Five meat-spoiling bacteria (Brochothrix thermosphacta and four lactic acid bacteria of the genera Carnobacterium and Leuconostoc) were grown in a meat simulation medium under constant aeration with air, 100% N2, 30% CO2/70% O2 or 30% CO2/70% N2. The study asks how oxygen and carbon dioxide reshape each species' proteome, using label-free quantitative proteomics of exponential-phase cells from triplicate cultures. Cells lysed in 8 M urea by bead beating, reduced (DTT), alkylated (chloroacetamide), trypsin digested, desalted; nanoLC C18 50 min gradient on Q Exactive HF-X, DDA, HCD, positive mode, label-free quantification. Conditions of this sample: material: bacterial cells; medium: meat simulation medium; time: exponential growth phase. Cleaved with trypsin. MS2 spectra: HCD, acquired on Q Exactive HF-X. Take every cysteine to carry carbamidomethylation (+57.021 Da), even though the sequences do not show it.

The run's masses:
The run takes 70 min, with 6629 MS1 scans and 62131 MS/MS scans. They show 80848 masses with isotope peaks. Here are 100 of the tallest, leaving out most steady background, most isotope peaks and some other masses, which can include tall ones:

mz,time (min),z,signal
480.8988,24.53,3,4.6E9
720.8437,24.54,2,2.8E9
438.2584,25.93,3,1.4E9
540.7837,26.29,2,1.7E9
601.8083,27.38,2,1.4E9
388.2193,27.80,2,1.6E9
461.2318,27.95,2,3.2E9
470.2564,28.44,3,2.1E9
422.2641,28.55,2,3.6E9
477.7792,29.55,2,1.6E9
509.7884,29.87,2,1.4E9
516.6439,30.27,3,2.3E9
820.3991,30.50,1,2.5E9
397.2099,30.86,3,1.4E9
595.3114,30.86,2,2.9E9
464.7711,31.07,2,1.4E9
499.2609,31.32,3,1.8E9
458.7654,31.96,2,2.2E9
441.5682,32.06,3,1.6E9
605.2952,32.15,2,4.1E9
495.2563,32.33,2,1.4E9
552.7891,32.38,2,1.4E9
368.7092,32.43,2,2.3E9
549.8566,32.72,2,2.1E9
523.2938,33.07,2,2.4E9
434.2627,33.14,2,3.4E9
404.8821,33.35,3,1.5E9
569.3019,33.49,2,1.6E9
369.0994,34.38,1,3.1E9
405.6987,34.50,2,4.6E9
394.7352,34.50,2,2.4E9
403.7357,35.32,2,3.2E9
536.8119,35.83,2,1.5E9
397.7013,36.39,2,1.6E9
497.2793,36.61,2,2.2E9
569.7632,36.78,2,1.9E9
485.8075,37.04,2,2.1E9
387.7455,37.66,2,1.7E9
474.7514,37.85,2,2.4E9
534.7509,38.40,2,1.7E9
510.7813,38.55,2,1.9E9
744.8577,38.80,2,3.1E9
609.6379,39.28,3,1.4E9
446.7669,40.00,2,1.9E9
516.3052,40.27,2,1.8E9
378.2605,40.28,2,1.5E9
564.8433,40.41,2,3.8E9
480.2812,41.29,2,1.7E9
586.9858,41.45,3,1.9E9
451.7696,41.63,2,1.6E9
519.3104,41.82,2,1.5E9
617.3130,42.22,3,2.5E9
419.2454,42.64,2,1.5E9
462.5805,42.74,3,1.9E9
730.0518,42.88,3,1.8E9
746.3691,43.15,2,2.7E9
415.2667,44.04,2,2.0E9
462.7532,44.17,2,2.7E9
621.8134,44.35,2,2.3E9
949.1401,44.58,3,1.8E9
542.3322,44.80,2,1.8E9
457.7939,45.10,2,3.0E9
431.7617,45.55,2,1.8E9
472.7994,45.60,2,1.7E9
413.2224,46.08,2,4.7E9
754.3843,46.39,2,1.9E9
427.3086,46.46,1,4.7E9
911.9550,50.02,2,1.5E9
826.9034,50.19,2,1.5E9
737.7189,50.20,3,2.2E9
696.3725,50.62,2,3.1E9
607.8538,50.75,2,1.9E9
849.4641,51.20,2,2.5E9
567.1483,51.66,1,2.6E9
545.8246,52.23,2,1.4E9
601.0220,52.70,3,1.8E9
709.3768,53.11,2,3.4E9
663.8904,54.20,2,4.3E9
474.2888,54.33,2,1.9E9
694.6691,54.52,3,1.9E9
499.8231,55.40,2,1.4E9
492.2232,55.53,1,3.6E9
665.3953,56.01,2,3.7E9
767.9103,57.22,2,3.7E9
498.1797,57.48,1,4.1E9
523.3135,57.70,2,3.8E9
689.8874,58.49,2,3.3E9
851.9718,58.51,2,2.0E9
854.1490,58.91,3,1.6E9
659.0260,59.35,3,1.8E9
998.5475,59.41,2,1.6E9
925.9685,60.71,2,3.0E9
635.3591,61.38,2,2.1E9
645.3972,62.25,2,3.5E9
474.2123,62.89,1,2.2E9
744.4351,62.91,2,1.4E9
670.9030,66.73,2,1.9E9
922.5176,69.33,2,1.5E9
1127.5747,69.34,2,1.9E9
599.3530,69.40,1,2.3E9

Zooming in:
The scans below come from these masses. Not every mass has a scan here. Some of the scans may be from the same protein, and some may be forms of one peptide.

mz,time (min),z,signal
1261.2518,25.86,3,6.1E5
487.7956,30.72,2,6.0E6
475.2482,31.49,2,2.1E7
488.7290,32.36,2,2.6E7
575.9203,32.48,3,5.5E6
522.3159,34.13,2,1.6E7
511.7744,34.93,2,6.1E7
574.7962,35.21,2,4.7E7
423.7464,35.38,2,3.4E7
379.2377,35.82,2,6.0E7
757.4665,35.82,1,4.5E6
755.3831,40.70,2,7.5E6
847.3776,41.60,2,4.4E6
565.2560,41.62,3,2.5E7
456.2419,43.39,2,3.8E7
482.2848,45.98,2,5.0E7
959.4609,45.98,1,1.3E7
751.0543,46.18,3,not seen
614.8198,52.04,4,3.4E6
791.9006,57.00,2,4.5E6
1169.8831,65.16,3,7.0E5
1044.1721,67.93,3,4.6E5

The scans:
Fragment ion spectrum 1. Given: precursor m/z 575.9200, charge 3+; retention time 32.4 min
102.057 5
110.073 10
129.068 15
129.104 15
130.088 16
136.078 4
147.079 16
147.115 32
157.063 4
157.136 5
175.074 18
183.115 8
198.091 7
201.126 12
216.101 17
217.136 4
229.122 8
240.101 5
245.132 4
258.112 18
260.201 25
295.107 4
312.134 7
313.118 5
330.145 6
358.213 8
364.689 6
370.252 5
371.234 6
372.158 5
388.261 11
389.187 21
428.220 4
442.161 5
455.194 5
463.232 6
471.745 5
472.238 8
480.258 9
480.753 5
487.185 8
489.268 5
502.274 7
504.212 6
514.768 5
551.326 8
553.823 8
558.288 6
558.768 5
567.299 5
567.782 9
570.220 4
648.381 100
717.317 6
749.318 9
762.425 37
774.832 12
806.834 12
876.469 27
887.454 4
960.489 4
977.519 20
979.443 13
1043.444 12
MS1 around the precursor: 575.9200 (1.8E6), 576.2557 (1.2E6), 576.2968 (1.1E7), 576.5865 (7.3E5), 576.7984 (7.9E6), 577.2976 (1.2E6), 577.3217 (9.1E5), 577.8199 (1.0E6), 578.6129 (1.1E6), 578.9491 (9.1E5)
Top hit: LDDTTHPFM(+15.99)ESM(+15.99)NR
Confidence: 60%
Alternative assignments: n/a
Source protein: Metal-dependent carboxypeptidase (RAK27_17710, A0AAW9K7C6), if the peptide is right
Ion assignments:
- y8, 1043.444
- y12^2+, 749.318
- y13^2+, 806.834
- b2, 229.122
- a2, 201.126
- H immonium, 110.073

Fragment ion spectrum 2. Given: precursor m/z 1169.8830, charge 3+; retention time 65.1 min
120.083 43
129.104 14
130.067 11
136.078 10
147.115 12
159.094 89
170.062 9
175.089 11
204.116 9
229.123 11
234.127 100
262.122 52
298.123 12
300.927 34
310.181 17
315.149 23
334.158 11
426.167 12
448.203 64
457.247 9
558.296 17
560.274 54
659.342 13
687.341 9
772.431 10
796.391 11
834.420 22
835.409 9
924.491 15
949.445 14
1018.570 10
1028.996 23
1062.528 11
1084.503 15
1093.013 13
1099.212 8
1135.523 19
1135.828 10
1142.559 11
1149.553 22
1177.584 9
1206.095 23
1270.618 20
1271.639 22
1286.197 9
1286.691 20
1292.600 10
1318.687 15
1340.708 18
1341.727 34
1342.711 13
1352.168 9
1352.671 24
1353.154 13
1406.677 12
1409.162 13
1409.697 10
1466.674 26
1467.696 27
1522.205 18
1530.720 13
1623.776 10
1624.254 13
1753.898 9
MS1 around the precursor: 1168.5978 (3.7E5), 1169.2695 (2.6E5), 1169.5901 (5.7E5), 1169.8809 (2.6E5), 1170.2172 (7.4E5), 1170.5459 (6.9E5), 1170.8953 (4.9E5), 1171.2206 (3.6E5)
Top hit: NFWQDNYELLQSYSEGKLDDIDFETFYK
Confidence: 99%
Alternative assignments: n/a
Source protein: Metal-dependent carboxypeptidase (RAK27_17710, A0AAW9K7C6)
Ion assignments:
- y1, 147.115
- y2, 310.181
- y3, 457.247
- y4, 558.296
- y5, 687.341
- y6, 834.420
- y7, 949.445
- y8, 1062.528
- y10, 1292.600
- y17^2+, 1028.996
- y18^2+, 1093.013
- y19^2+, 1149.553
- y20^2+, 1206.095
- y21^2+, 1270.618
- y22^2+, 1352.168
- y23^2+, 1409.162
- y24^2+, 1466.674
- y25^2+, 1530.720
- y26^2+, 1623.776
- b2, 262.122
- b3, 448.203
- y1-H2O, 129.104
- y18-NH3^2+, 1084.503
- y25-NH3^2+, 1522.205
- a2, 234.127
- internal-LD, 229.123
- internal-WQ, 315.149
- internal-FW, 334.158
- F immonium, 120.083
- Y immonium, 136.078
- W immonium, 159.094
- y22^2+ 13C, 1352.671

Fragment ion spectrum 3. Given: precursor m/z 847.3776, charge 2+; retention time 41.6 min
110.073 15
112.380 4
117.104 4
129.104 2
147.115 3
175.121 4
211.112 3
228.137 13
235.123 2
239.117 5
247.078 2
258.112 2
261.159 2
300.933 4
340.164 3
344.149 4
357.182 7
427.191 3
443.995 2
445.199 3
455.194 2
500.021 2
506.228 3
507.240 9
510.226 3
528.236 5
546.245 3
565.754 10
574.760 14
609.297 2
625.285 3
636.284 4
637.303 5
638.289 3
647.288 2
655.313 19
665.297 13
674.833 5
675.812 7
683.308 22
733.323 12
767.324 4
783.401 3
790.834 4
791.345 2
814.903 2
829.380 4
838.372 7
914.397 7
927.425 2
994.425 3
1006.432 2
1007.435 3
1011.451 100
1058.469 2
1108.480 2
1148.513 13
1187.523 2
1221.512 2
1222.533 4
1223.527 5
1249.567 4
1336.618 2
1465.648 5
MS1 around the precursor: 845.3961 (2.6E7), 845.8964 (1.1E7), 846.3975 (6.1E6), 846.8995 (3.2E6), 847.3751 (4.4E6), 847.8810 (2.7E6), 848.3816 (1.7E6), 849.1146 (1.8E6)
Top hit: LDDTTHPFMESMNR
Confidence: 99%
Alternative assignments: n/a
Source protein: Metal-dependent carboxypeptidase (RAK27_17710, A0AAW9K7C6)
Ion assignments:
- y1, 175.121
- y4, 507.240
- y5, 636.284
- y6, 767.324
- y7, 914.397
- y8, 1011.451
- y8^2+, 506.228
- y9, 1148.513
- y9^2+, 574.760
- y10, 1249.567
- y10^2+, 625.285
- y11^2+, 675.812
- y12, 1465.648
- y12^2+, 733.323
- y13^2+, 790.834
- b3, 344.149
- b4, 445.199
- b5, 546.245
- b6, 683.308
- b8, 927.425
- b9, 1058.469
- b10, 1187.523
- y8-NH3, 994.425
- y9-H2O^2+, 565.754
- b2-H2O, 211.112
- b4-H2O, 427.191
- b5-H2O, 528.236
- b6-H2O, 665.297
- a6, 655.313
- p-H2O^2+, 838.372
- internal-HP, 235.123
- internal-TH, 239.117
- internal-TTH, 340.164
- internal-DTTH, 455.194
- H immonium, 110.073

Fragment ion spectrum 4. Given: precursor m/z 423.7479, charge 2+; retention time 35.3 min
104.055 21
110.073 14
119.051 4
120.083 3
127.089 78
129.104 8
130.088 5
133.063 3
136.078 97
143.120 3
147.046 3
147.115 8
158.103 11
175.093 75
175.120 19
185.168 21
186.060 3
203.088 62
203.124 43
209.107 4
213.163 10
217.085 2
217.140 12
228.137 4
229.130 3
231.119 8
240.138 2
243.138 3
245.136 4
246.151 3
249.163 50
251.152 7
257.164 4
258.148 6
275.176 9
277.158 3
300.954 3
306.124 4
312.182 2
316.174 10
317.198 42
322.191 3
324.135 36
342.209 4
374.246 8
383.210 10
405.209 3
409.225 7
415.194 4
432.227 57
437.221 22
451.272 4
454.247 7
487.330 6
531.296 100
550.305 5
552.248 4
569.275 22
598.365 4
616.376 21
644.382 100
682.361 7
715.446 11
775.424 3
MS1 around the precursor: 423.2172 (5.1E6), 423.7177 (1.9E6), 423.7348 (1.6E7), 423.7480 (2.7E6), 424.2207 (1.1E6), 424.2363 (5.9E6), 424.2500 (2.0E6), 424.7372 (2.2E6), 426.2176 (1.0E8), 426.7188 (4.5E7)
Top hit: MVEIVQK
Confidence: 90%
Alternative assignments: n/a
Source protein: Metal-dependent carboxypeptidase (RAK27_17710, A0AAW9K7C6)
Ion assignments:
- y1, 147.115
- y2, 275.176
- y3, 374.246
- y4, 487.330
- y5, 616.376
- y6, 715.446
- b2, 231.119
- y1-H2O, 129.104
- y1-NH3, 130.088
- y2-H2O, 257.164
- y2-NH3, 258.148
- y5-H2O, 598.365
- a2, 203.124
- M immonium, 104.055

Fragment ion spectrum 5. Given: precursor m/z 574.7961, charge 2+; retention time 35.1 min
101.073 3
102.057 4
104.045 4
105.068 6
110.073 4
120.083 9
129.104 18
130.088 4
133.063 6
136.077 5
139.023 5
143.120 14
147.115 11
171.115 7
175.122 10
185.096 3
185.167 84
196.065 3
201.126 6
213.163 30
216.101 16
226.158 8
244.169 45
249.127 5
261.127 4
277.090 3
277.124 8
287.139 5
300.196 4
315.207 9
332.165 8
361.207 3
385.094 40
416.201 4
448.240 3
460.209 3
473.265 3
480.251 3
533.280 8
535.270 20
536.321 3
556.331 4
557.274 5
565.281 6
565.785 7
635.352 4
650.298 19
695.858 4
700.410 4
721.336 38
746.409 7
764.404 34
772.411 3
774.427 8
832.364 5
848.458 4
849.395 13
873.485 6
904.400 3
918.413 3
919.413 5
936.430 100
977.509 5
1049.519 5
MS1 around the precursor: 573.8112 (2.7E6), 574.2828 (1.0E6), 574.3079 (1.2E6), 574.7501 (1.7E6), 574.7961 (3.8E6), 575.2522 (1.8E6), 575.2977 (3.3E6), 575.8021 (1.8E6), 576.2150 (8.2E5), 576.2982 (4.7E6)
Top hit: VISQADSSWR
Confidence: 99%
Alternative assignments: n/a
Source protein: Metal-dependent carboxypeptidase (RAK27_17710, A0AAW9K7C6)
Ion assignments:
- y1, 175.122
- y2, 361.207
- y3, 448.240
- y4, 535.270
- y5, 650.298
- y6, 721.336
- y7, 849.395
- y8, 936.430
- y9, 1049.519
- b2, 213.163
- b3, 300.196
- y7-NH3, 832.364
- y7-H2O^2+, 416.201
- y8-H2O, 918.413
- y8-NH3^2+, 460.209
- a2, 185.167
- internal-IS, 201.126
- internal-SQ, 216.101
- internal-SQA, 287.139
- Q immonium, 101.073

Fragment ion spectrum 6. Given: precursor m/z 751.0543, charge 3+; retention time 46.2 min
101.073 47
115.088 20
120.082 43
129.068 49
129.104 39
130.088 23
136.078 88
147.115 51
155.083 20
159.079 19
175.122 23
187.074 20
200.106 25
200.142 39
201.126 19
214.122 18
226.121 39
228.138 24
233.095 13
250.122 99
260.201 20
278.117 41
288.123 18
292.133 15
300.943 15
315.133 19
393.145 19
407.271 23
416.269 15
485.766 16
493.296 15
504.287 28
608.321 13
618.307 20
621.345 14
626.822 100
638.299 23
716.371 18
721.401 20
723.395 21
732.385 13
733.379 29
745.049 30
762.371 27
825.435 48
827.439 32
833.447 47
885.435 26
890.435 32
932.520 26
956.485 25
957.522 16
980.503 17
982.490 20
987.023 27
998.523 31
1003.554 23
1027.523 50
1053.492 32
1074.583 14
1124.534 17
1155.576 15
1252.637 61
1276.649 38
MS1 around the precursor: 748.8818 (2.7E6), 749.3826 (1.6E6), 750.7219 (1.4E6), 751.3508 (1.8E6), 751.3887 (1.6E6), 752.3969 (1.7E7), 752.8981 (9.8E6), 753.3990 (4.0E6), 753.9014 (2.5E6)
Top hit: NYDLNHKIPQAEYQEFIK picked at isotope +1
Confidence: 99%
Alternative assignments: n/a
Source protein: Metal-dependent carboxypeptidase (RAK27_17710, A0AAW9K7C6)
Ion assignments:
- y1, 147.115
- y2, 260.201
- y3, 407.271
- y6, 827.439
- y7, 956.485
- y8, 1027.523
- y9, 1155.576
- y10, 1252.637
- y10^2+, 626.822
- y16^2+, 987.023
- b2, 278.117
- b3, 393.145
- b7, 885.435
- b8, 998.523
- y1-H2O, 129.104
- y1-NH3, 130.088
- y10-NH3^2+, 618.307
- b8-H2O, 980.503
- b11-H2O, 1276.649
- a2, 250.122
- p-NH3^3+, 745.049
- internal-QA, 200.106
- internal-LN-CO, 200.142
- internal-PQ, 226.121
- internal-LN, 228.138
- internal-YQ, 292.133
- internal-LNHK, 493.296
- Q immonium, 101.073
- F immonium, 120.082
- Y immonium, 136.078

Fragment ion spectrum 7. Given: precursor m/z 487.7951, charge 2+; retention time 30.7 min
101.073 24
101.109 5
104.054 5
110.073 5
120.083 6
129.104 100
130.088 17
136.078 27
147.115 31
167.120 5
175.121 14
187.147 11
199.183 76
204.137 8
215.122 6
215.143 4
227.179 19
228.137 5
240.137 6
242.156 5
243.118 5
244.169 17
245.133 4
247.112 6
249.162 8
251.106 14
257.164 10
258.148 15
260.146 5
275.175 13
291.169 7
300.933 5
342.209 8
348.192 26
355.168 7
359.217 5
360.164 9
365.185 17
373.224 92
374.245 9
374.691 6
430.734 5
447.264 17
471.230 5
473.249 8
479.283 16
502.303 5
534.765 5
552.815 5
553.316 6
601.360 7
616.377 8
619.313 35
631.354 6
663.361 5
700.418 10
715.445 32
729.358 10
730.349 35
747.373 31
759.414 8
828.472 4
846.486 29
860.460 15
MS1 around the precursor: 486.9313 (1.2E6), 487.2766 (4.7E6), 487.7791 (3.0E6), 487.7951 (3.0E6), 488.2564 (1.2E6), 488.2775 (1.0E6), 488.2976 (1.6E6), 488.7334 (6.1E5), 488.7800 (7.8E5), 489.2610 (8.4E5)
Against scan 4, this peptide measures about 128.09 Da heavier. Recurring here: scan 4's y1, y2, y3, y5 and y6. Shifted by that mass: scan 4's b2 to 359.217 (b3 here).
Top hit: KMVEIVQK
Confidence: 99%
Alternative assignments: n/a
Source protein: Metal-dependent carboxypeptidase (RAK27_17710, A0AAW9K7C6)
Ion assignments:
- y1, 147.115
- y2, 275.175
- y3, 374.245
- y4^2+, 244.169
- y5, 616.377
- y6, 715.445
- y7, 846.486
- b2, 260.146
- b3, 359.217
- b6, 700.418
- b7, 828.472
- y1-H2O, 129.104
- y1-NH3, 130.088
- y2-H2O, 257.164
- y2-NH3, 258.148
- b2-NH3, 243.118
- b4-NH3, 471.230
- a1, 101.109
- p-NH3^2+, 479.283
- internal-VEI, 342.209
- internal-MVE, 360.164
- internal-MVEI, 473.249
- Q immonium, 101.073
- M immonium, 104.054

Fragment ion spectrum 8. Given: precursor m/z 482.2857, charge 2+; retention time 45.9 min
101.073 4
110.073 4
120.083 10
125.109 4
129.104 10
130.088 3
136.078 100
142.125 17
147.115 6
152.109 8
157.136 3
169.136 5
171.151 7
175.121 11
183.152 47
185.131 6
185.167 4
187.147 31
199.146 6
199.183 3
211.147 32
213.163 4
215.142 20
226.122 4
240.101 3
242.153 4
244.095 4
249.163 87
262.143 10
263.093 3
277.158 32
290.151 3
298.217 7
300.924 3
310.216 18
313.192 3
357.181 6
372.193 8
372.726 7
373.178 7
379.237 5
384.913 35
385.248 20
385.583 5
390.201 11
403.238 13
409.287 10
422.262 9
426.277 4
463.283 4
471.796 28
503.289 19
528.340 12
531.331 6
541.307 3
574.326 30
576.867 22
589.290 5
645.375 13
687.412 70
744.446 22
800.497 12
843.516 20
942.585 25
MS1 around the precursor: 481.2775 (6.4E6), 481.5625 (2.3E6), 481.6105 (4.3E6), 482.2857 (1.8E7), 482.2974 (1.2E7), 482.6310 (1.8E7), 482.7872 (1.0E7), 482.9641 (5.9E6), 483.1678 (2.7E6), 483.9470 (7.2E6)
Top hit: YLLALQDK
Confidence: 99%
Alternative assignments: n/a
Source protein: Metal-dependent carboxypeptidase (RAK27_17710, A0AAW9K7C6)
Ion assignments:
- y1, 147.115
- y2, 262.143
- y3, 390.201
- y4, 503.289
- y5, 574.326
- y6, 687.412
- y7, 800.497
- b2, 277.158
- y1-H2O, 129.104
- y1-NH3, 130.088
- y3-H2O, 372.193
- y3-NH3, 373.178
- a2, 249.163
- internal-LA-CO, 157.136
- internal-LA, 185.131
- internal-LQ, 242.153
- internal-QD, 244.095
- internal-LLA, 298.217
- internal-ALQ, 313.192
- internal-LQD, 357.181
- internal-LALQ, 426.277
- Q immonium, 101.073
- Y immonium, 136.078

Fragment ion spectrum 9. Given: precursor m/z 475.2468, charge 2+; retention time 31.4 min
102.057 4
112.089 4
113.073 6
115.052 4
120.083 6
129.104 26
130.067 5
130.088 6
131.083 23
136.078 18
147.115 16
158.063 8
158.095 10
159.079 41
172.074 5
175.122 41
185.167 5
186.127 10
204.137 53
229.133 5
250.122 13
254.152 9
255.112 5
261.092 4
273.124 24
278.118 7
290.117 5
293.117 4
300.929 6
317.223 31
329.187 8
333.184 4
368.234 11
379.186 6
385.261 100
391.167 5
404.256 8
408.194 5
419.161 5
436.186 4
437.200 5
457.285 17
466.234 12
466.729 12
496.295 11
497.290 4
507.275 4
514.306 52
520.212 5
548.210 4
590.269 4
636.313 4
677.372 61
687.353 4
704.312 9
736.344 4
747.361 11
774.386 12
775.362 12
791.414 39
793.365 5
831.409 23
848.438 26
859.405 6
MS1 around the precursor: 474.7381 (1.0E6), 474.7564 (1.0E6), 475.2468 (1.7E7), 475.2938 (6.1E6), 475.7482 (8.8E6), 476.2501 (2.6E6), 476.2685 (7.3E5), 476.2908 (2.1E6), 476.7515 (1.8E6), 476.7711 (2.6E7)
Top hit: TGNYEPIR
Confidence: 99%
Alternative assignments: n/a
Source protein: Metal-dependent carboxypeptidase (RAK27_17710, A0AAW9K7C6)
Ion assignments:
- y1, 175.122
- y3, 385.261
- y4, 514.306
- y5, 677.372
- y6, 791.414
- y7, 848.438
- b2, 159.079
- b3, 273.124
- b4, 436.186
- y1-NH3, 158.095
- y3-NH3, 368.234
- y4-H2O, 496.295
- y6-NH3, 774.386
- y7-NH3, 831.409
- b3-H2O, 255.112
- b4-NH3, 419.161
- b5-NH3, 548.210
- a2, 131.083
- a4, 408.194
- p-NH3^2+, 466.729
- internal-GN, 172.074
- internal-NY-CO, 250.122
- internal-NY, 278.118
- internal-YE, 293.117
- E immonium, 102.057
- R-NH3 immonium, 112.089
- Y immonium, 136.078

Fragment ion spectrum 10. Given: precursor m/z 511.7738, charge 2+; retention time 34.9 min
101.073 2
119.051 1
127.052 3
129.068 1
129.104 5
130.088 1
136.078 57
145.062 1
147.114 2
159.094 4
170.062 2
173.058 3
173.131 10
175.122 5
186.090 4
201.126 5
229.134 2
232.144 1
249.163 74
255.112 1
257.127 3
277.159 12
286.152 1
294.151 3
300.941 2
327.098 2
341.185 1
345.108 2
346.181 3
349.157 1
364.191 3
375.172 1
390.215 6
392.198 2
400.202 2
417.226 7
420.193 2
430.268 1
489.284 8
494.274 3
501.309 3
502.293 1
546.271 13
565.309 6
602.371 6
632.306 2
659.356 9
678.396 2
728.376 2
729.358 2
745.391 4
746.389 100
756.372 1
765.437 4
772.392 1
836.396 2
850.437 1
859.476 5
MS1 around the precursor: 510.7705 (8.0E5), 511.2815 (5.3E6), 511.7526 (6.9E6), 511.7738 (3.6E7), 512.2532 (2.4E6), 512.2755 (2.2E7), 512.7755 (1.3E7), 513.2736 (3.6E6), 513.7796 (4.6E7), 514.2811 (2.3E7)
Top hit: YISIENQR
Confidence: 99%
Alternative assignments: n/a
Source protein: Metal-dependent carboxypeptidase (RAK27_17710, A0AAW9K7C6)
Ion assignments:
- y1, 175.122
- y3, 417.226
- y4, 546.271
- y5, 659.356
- y6, 746.389
- y7, 859.476
- b2, 277.159
- b3, 364.191
- y2-NH3, 286.152
- y3-NH3, 400.202
- y6-H2O, 728.376
- y6-NH3, 729.358
- b3-H2O, 346.181
- a2, 249.163
- internal-IS-CO, 173.131
- internal-IS, 201.126
- Q immonium, 101.073
- Y immonium, 136.078
Another precursor seems to contribute: AGGAYIVGTGR, 2+, precursor 511.28. Ions: b2 129.068, b3 186.090, y2 232.144, b4 257.127, y4 390.215, b5 420.193, y5 489.284, y6 602.371, y7 765.437

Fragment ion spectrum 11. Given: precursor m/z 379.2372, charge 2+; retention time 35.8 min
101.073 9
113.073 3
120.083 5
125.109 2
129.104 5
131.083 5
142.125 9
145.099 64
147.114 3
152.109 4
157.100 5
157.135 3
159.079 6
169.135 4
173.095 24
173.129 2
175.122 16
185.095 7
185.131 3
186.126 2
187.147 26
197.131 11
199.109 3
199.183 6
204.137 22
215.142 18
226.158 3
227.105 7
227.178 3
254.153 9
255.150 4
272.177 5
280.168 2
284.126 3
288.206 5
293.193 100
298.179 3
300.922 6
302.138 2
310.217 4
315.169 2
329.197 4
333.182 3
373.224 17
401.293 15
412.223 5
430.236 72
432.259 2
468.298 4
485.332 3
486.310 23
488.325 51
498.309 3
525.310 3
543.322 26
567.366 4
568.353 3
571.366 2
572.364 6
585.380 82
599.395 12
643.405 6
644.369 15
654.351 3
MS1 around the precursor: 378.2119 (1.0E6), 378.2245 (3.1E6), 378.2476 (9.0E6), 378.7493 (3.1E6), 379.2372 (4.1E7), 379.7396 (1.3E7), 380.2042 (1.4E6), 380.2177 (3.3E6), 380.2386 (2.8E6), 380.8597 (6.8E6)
Top hit: TAPSLIR
Confidence: 95%
Alternative assignments: n/a
Source protein: Metal-dependent carboxypeptidase (RAK27_17710, A0AAW9K7C6)
Ion assignments:
- y1, 175.122
- y2, 288.206
- y3, 401.293
- y4, 488.325
- y5, 585.380
- y5^2+, 293.193
- b2, 173.095
- y5-H2O, 567.366
- y5-NH3, 568.353
- a2, 145.099
- internal-PS-CO, 157.100
- internal-PS, 185.095
- internal-LI-CO, 199.183
- internal-LI, 227.178
- internal-PSL-H2O, 280.168
- internal-PSL, 298.179

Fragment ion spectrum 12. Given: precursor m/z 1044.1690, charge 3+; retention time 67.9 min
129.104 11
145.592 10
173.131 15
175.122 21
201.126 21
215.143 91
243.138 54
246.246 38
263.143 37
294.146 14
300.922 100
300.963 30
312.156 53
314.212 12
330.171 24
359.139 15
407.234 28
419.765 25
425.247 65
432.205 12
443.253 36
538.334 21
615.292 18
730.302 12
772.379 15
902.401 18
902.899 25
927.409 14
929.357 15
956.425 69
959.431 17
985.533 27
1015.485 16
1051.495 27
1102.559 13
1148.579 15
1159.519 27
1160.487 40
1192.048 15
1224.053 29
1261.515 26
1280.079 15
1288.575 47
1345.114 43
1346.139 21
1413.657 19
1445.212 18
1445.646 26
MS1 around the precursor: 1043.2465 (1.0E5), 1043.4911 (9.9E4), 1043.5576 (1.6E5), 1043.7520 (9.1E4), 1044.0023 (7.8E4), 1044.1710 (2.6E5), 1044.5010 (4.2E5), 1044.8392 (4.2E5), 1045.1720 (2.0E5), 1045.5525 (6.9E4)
Top hit: EISLLEETDALLGWDALTGM(+15.99)PEDSSEHR
Confidence: 90%
Alternative assignments: n/a
Source protein: Metal-dependent carboxypeptidase (RAK27_17710, A0AAW9K7C6)
Ion assignments:
- y1, 175.122
- y5, 615.292
- y8, 956.425
- y10, 1160.487
- y11, 1261.515
- y13, 1445.646
- y16^2+, 902.401
- y18^2+, 1015.485
- b2, 243.138
- b3, 330.171
- b4, 443.253
- b3-H2O, 312.156
- b4-H2O, 425.247
- b5-H2O, 538.334
- a2, 215.143
- internal-IS-CO, 173.131
- internal-IS, 201.126
- internal-ISL, 314.212
- internal-GWD, 359.139
- y16^2+ 13C, 902.899

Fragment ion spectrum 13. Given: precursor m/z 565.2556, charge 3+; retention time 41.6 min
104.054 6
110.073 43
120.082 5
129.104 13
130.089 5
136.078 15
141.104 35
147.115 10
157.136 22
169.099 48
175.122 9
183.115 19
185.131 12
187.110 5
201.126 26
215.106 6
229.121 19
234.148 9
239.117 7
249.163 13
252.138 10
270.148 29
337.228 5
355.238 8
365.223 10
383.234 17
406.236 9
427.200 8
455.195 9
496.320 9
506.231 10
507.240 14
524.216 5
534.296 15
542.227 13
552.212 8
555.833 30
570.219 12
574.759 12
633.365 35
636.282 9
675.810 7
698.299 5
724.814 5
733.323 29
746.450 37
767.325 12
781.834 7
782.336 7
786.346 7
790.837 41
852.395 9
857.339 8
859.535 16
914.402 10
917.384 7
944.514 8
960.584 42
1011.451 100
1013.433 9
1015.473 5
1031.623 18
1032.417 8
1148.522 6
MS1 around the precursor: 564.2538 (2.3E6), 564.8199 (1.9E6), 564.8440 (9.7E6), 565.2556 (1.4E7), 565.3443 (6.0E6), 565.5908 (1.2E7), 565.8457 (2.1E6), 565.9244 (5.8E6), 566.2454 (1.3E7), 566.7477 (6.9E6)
Same neutral mass as scan 3, at another charge and at about the same time. Recurring here: scan 3's y7, y8, y8^2+, y9, y9^2+, y11^2+, y12^2+ and y13^2+.
Top hit: LDDTTHPFMESMNR
Confidence: 99%
Alternative assignments: n/a
Source protein: Metal-dependent carboxypeptidase (RAK27_17710, A0AAW9K7C6)
Ion assignments:
- y1, 175.122
- y4, 507.240
- y5, 636.282
- y6, 767.325
- y7, 914.402
- y8, 1011.451
- y8^2+, 506.231
- y9, 1148.522
- y9^2+, 574.759
- y11^2+, 675.810
- y12^2+, 733.323
- y13^2+, 790.837
- b2, 229.121
- y12-NH3^2+, 724.814
- y13-H2O^2+, 781.834
- a2, 201.126
- internal-DTTH, 455.195
- M immonium, 104.054
- H immonium, 110.073
- F immonium, 120.082
- y13-H2O^2+ 13C, 782.336

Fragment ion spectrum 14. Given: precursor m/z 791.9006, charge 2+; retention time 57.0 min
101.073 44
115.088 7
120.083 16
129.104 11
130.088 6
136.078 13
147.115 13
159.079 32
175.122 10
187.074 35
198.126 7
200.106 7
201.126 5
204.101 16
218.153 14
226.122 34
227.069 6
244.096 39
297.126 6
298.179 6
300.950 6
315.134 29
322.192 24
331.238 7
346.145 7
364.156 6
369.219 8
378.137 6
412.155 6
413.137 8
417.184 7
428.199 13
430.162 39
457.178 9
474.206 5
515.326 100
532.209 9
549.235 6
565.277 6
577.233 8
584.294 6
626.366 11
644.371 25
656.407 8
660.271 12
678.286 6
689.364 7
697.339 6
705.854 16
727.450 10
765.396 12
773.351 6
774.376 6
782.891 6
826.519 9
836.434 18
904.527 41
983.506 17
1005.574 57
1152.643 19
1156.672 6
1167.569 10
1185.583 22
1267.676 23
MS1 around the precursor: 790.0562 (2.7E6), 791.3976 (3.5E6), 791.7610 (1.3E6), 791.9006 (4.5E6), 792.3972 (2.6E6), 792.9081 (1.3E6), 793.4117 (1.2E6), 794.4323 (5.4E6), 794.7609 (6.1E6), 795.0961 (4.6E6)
Top hit: DAQDFTIFEPSLAK picked at isotope +1
Confidence: 90%
Alternative assignments: n/a
Source protein: Metal-dependent carboxypeptidase (RAK27_17710, A0AAW9K7C6)
Ion assignments:
- y1, 147.115
- y2, 218.153
- y3, 331.238
- y5, 515.326
- y6, 644.371
- y8, 904.527
- y9, 1005.574
- y10, 1152.643
- y11, 1267.676
- b2, 187.074
- b3, 315.134
- b4, 430.162
- b5, 577.233
- b6, 678.286
- y1-H2O, 129.104
- y1-NH3, 130.088
- y2-NH3, 201.126
- y12-H2O^2+, 689.364
- b3-H2O, 297.126
- b4-H2O, 412.155
- b4-NH3, 413.137
- b6-H2O, 660.271
- b7-H2O, 773.351
- a2, 159.079
- a5, 549.235
- p-NH3^2+, 782.891
- internal-AQ, 200.106
- internal-QD, 244.096
- internal-PSL, 298.179
- internal-DFT-H2O, 346.145
- internal-DFT, 364.156
- internal-PSLA, 369.219
- Q immonium, 101.073
- F immonium, 120.083

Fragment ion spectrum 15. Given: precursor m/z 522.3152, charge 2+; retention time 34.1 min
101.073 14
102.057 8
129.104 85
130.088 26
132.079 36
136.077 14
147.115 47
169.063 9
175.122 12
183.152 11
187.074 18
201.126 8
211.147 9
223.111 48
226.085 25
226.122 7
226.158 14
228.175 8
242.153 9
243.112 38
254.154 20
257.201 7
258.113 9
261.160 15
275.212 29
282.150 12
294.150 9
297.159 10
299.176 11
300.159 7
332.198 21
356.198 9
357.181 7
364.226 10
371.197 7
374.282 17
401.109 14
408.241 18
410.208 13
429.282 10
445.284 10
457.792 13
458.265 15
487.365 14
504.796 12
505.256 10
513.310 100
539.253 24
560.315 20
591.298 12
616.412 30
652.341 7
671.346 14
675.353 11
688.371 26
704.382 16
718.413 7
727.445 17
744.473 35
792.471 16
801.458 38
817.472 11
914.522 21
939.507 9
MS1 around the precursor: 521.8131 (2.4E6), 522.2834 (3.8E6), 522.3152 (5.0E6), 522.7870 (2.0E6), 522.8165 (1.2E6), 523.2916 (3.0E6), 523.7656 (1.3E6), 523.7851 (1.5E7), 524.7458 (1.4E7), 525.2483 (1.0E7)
Top hit: EGIQEIVKK
Confidence: 99%
Alternative assignments: n/a
Source protein: Metal-dependent carboxypeptidase (RAK27_17710, A0AAW9K7C6)
Ion assignments:
- y1, 147.115
- y2, 275.212
- y3, 374.282
- y4, 487.365
- y5, 616.412
- y6, 744.473
- y7^2+, 429.282
- y8^2+, 457.792
- b2, 187.074
- b3, 300.159
- y1-H2O, 129.104
- y1-NH3, 130.088
- y2-H2O, 257.201
- y6-NH3, 727.445
- y6-NH3^2+, 364.226
- b2-H2O, 169.063
- b3-H2O, 282.150
- b4-H2O, 410.208
- b5-H2O, 539.253
- b6-H2O, 652.341
- a1, 102.057
- p-H2O^2+, 513.310
- internal-GIQ, 299.176
- internal-IQE, 371.197
- Q immonium, 101.073
Another precursor seems to contribute: NQLQDIANK, 2+, precursor 522.29. Ions: b2 243.112, y2 261.160, y3 332.198, b3 356.198, y4 445.284, y5 560.315, y6 688.371, y7 801.458

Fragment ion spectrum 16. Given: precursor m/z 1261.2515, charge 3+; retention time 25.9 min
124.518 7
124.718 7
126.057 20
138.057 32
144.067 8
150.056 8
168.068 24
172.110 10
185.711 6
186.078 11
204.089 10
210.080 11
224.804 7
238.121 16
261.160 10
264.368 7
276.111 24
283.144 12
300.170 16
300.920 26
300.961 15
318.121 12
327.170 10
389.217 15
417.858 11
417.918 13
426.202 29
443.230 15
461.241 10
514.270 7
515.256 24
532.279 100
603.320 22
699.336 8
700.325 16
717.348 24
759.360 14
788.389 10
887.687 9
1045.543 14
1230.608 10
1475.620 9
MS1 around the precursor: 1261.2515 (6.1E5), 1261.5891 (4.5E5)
Top hit: no confident match

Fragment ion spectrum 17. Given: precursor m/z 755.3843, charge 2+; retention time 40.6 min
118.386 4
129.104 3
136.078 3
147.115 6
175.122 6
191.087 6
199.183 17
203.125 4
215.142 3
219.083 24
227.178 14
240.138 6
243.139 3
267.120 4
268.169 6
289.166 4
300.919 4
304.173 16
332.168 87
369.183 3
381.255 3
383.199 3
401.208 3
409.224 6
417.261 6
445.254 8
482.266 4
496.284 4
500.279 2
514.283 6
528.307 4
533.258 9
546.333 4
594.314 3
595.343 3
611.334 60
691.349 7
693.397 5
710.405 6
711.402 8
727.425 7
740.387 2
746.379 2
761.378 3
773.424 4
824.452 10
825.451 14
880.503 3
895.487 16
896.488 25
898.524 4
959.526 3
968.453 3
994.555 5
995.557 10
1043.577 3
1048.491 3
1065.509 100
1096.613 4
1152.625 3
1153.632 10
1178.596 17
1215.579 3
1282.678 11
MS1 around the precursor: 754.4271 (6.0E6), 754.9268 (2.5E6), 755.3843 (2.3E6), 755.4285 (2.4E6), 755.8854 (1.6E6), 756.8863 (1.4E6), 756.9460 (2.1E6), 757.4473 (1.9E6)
Top hit: M(+15.99)AIIPAGTTNDYAR
Confidence: 90%
Alternative assignments: n/a
Source protein: Diacylglycerol kinase (RAK27_08360, A0AAW9JST3)
Ion assignments:
- y1, 175.122
- y3, 409.224
- y9, 968.453
- y10, 1065.509
- y10^2+, 533.258
- y11, 1178.596
- b2, 219.083
- b3, 332.168
- b4, 445.254
- y10-NH3, 1048.491
- b3-CH4SO, 268.169
- b4-CH4SO, 381.255
- a2, 191.087
- a3, 304.173
- a4, 417.261
- p-H2O^2+, 746.379
- Y immonium, 136.078
Another precursor seems to contribute: ILEGTVANVPPQGGR, 2+, precursor 754.43. Ions: b2 227.178, y3 289.166, y5 514.283, y6 611.334, y7 710.405, y8 824.452, y9 895.487, y10 994.555, y12 1152.625

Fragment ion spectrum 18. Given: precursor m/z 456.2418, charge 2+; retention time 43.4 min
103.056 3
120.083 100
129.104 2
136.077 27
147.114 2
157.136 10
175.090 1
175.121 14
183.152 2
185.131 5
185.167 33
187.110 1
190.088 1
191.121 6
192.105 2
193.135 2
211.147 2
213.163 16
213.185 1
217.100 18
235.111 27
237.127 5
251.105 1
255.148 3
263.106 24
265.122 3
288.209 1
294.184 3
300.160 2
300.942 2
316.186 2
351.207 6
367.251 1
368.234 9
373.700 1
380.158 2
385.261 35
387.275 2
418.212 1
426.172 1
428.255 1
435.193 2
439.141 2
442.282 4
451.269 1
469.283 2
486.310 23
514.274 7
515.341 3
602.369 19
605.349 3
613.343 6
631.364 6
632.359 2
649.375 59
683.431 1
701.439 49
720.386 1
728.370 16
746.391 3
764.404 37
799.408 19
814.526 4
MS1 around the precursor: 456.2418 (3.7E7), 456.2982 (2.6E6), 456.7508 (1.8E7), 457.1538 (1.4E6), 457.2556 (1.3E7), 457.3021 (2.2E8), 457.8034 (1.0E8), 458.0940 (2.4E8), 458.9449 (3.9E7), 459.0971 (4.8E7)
Top hit: FDYTPLR
Confidence: 99%
Alternative assignments: n/a
Source protein: Metal-dependent carboxypeptidase (RAK27_17710, A0AAW9K7C6)
Ion assignments:
- y1, 175.121
- y2, 288.209
- y3, 385.261
- y4, 486.310
- y5, 649.375
- y6, 764.404
- b2, 263.106
- b3, 426.172
- y3-H2O, 367.251
- y3-NH3, 368.234
- y4-NH3, 469.283
- y5-H2O, 631.364
- y5-H2O^2+, 316.186
- y6-H2O, 746.391
- y6-H2O^2+, 373.700
- a2, 235.111
- internal-PL-CO, 183.152
- internal-PL, 211.147
- internal-YT-CO, 237.127
- internal-YT, 265.122
- F immonium, 120.083
- Y immonium, 136.077
Another precursor seems to contribute: IADVYGFK, 2+, precursor 456.75. Ions: y1 147.114, b2 185.131, y2 294.184, b3 300.160, y3 351.207, y4 514.274, y5 613.343, y6 728.370, y7 799.408

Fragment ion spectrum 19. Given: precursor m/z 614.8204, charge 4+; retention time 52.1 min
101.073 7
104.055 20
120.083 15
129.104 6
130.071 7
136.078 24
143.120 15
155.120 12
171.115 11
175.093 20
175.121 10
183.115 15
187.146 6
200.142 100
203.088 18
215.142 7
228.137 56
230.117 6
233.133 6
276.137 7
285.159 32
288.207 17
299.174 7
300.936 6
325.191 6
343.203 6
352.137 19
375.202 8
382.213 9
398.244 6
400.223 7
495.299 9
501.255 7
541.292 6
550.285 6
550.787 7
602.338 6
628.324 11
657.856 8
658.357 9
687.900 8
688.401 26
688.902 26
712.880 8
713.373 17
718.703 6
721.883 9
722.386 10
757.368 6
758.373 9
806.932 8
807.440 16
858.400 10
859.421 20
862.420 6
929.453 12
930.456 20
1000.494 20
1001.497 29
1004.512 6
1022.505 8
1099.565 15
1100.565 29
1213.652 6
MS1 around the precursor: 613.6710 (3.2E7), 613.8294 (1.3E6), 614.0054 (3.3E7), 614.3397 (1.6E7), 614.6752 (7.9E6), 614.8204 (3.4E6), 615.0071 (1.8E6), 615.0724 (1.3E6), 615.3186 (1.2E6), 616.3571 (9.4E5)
Top hit: MAVFGIIHEAGHGIYEQNIAER picked at isotope +1
Confidence: 90%
Alternative assignments: n/a
Source protein: Metal-dependent carboxypeptidase (RAK27_17710, A0AAW9K7C6)
Ion assignments:
- y1, 175.121
- y3, 375.202
- y8, 1022.505
- y15^2+, 862.420
- y19^3+, 718.703
- b2, 203.088
- a2, 175.093
- Q immonium, 101.073
- M immonium, 104.055
- F immonium, 120.083
- Y immonium, 136.078

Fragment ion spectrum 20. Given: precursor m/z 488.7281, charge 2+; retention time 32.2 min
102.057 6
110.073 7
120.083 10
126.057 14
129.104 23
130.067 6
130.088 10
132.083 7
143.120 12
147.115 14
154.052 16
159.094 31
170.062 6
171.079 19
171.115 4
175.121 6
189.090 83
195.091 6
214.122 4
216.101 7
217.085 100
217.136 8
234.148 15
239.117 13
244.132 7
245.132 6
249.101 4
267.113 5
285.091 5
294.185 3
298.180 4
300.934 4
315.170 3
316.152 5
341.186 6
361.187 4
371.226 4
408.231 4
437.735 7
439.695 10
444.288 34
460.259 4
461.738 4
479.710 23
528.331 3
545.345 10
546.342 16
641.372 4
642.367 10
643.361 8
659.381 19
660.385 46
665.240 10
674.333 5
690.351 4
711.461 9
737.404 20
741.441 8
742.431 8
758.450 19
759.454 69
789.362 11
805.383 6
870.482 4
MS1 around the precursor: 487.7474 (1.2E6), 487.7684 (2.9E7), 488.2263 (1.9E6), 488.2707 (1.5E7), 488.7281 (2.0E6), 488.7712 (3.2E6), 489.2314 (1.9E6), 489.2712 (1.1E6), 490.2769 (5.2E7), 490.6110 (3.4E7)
Top hit: WDEHNFK picked at isotope +1
Confidence: 80%
Alternative assignments: n/a
Source protein: Metal-dependent carboxypeptidase (RAK27_17710, A0AAW9K7C6), if the peptide is right
Ion assignments:
- y1, 147.115
- y2, 294.185
- y3, 408.231
- y5, 674.333
- y6, 789.362
- y1-H2O, 129.104
- y1-NH3, 130.088
- b5-NH3, 665.240
- p-NH3^2+, 479.710
- E immonium, 102.057
- H immonium, 110.073
- F immonium, 120.083
- W immonium, 159.094

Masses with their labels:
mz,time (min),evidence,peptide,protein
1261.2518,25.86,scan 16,no label,-
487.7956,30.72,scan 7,KMVEIVQK,Metal-dependent carboxypeptidase (A0AAW9K7C6)
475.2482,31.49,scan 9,TGNYEPIR,Metal-dependent carboxypeptidase (A0AAW9K7C6)
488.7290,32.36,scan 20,WDEHNFK picked at isotope +1 (uncertain),"Metal-dependent carboxypeptidase (A0AAW9K7C6), if the peptide is right"
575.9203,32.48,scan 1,LDDTTHPFM(+15.99)ESM(+15.99)NR (uncertain),"Metal-dependent carboxypeptidase (A0AAW9K7C6), if the peptide is right"
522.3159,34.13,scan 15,EGIQEIVKK,Metal-dependent carboxypeptidase (A0AAW9K7C6)
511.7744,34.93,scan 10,YISIENQR,Metal-dependent carboxypeptidase (A0AAW9K7C6)
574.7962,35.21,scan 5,VISQADSSWR,Metal-dependent carboxypeptidase (A0AAW9K7C6)
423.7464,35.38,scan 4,MVEIVQK,Metal-dependent carboxypeptidase (A0AAW9K7C6)
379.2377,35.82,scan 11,TAPSLIR,Metal-dependent carboxypeptidase (A0AAW9K7C6)
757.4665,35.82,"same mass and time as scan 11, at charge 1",TAPSLIR,Metal-dependent carboxypeptidase (A0AAW9K7C6)
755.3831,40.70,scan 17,M(+15.99)AIIPAGTTNDYAR,Diacylglycerol kinase (A0AAW9JST3)
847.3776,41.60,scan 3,LDDTTHPFMESMNR,Metal-dependent carboxypeptidase (A0AAW9K7C6)
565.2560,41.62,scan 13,LDDTTHPFMESMNR,Metal-dependent carboxypeptidase (A0AAW9K7C6)
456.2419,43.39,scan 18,FDYTPLR,Metal-dependent carboxypeptidase (A0AAW9K7C6)
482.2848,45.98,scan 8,YLLALQDK,Metal-dependent carboxypeptidase (A0AAW9K7C6)
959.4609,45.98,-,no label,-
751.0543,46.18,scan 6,NYDLNHKIPQAEYQEFIK picked at isotope +1,Metal-dependent carboxypeptidase (A0AAW9K7C6)
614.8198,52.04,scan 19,MAVFGIIHEAGHGIYEQNIAER picked at isotope +1,Metal-dependent carboxypeptidase (A0AAW9K7C6)
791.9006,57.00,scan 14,DAQDFTIFEPSLAK picked at isotope +1,Metal-dependent carboxypeptidase (A0AAW9K7C6)
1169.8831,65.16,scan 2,NFWQDNYELLQSYSEGKLDDIDFETFYK,Metal-dependent carboxypeptidase (A0AAW9K7C6)
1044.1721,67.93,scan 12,EISLLEETDALLGWDALTGM(+15.99)PEDSSEHR,Metal-dependent carboxypeptidase (A0AAW9K7C6)

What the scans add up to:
- Scans 2, 3, 4, 5, 6, 7, 8, 9, 10, 11, 12, 13, 14, 15, 18 and 19: 15 peptides of Metal-dependent carboxypeptidase (RAK27_17710, A0AAW9K7C6). These scans cover residues 17-44, 84-119, 123-136, 181-189, 205-212, 231-244, 260-288, 312-339, 344-350, 448-455 and 487-494 of its 502 residues. Scans 1 and 20 may belong here too.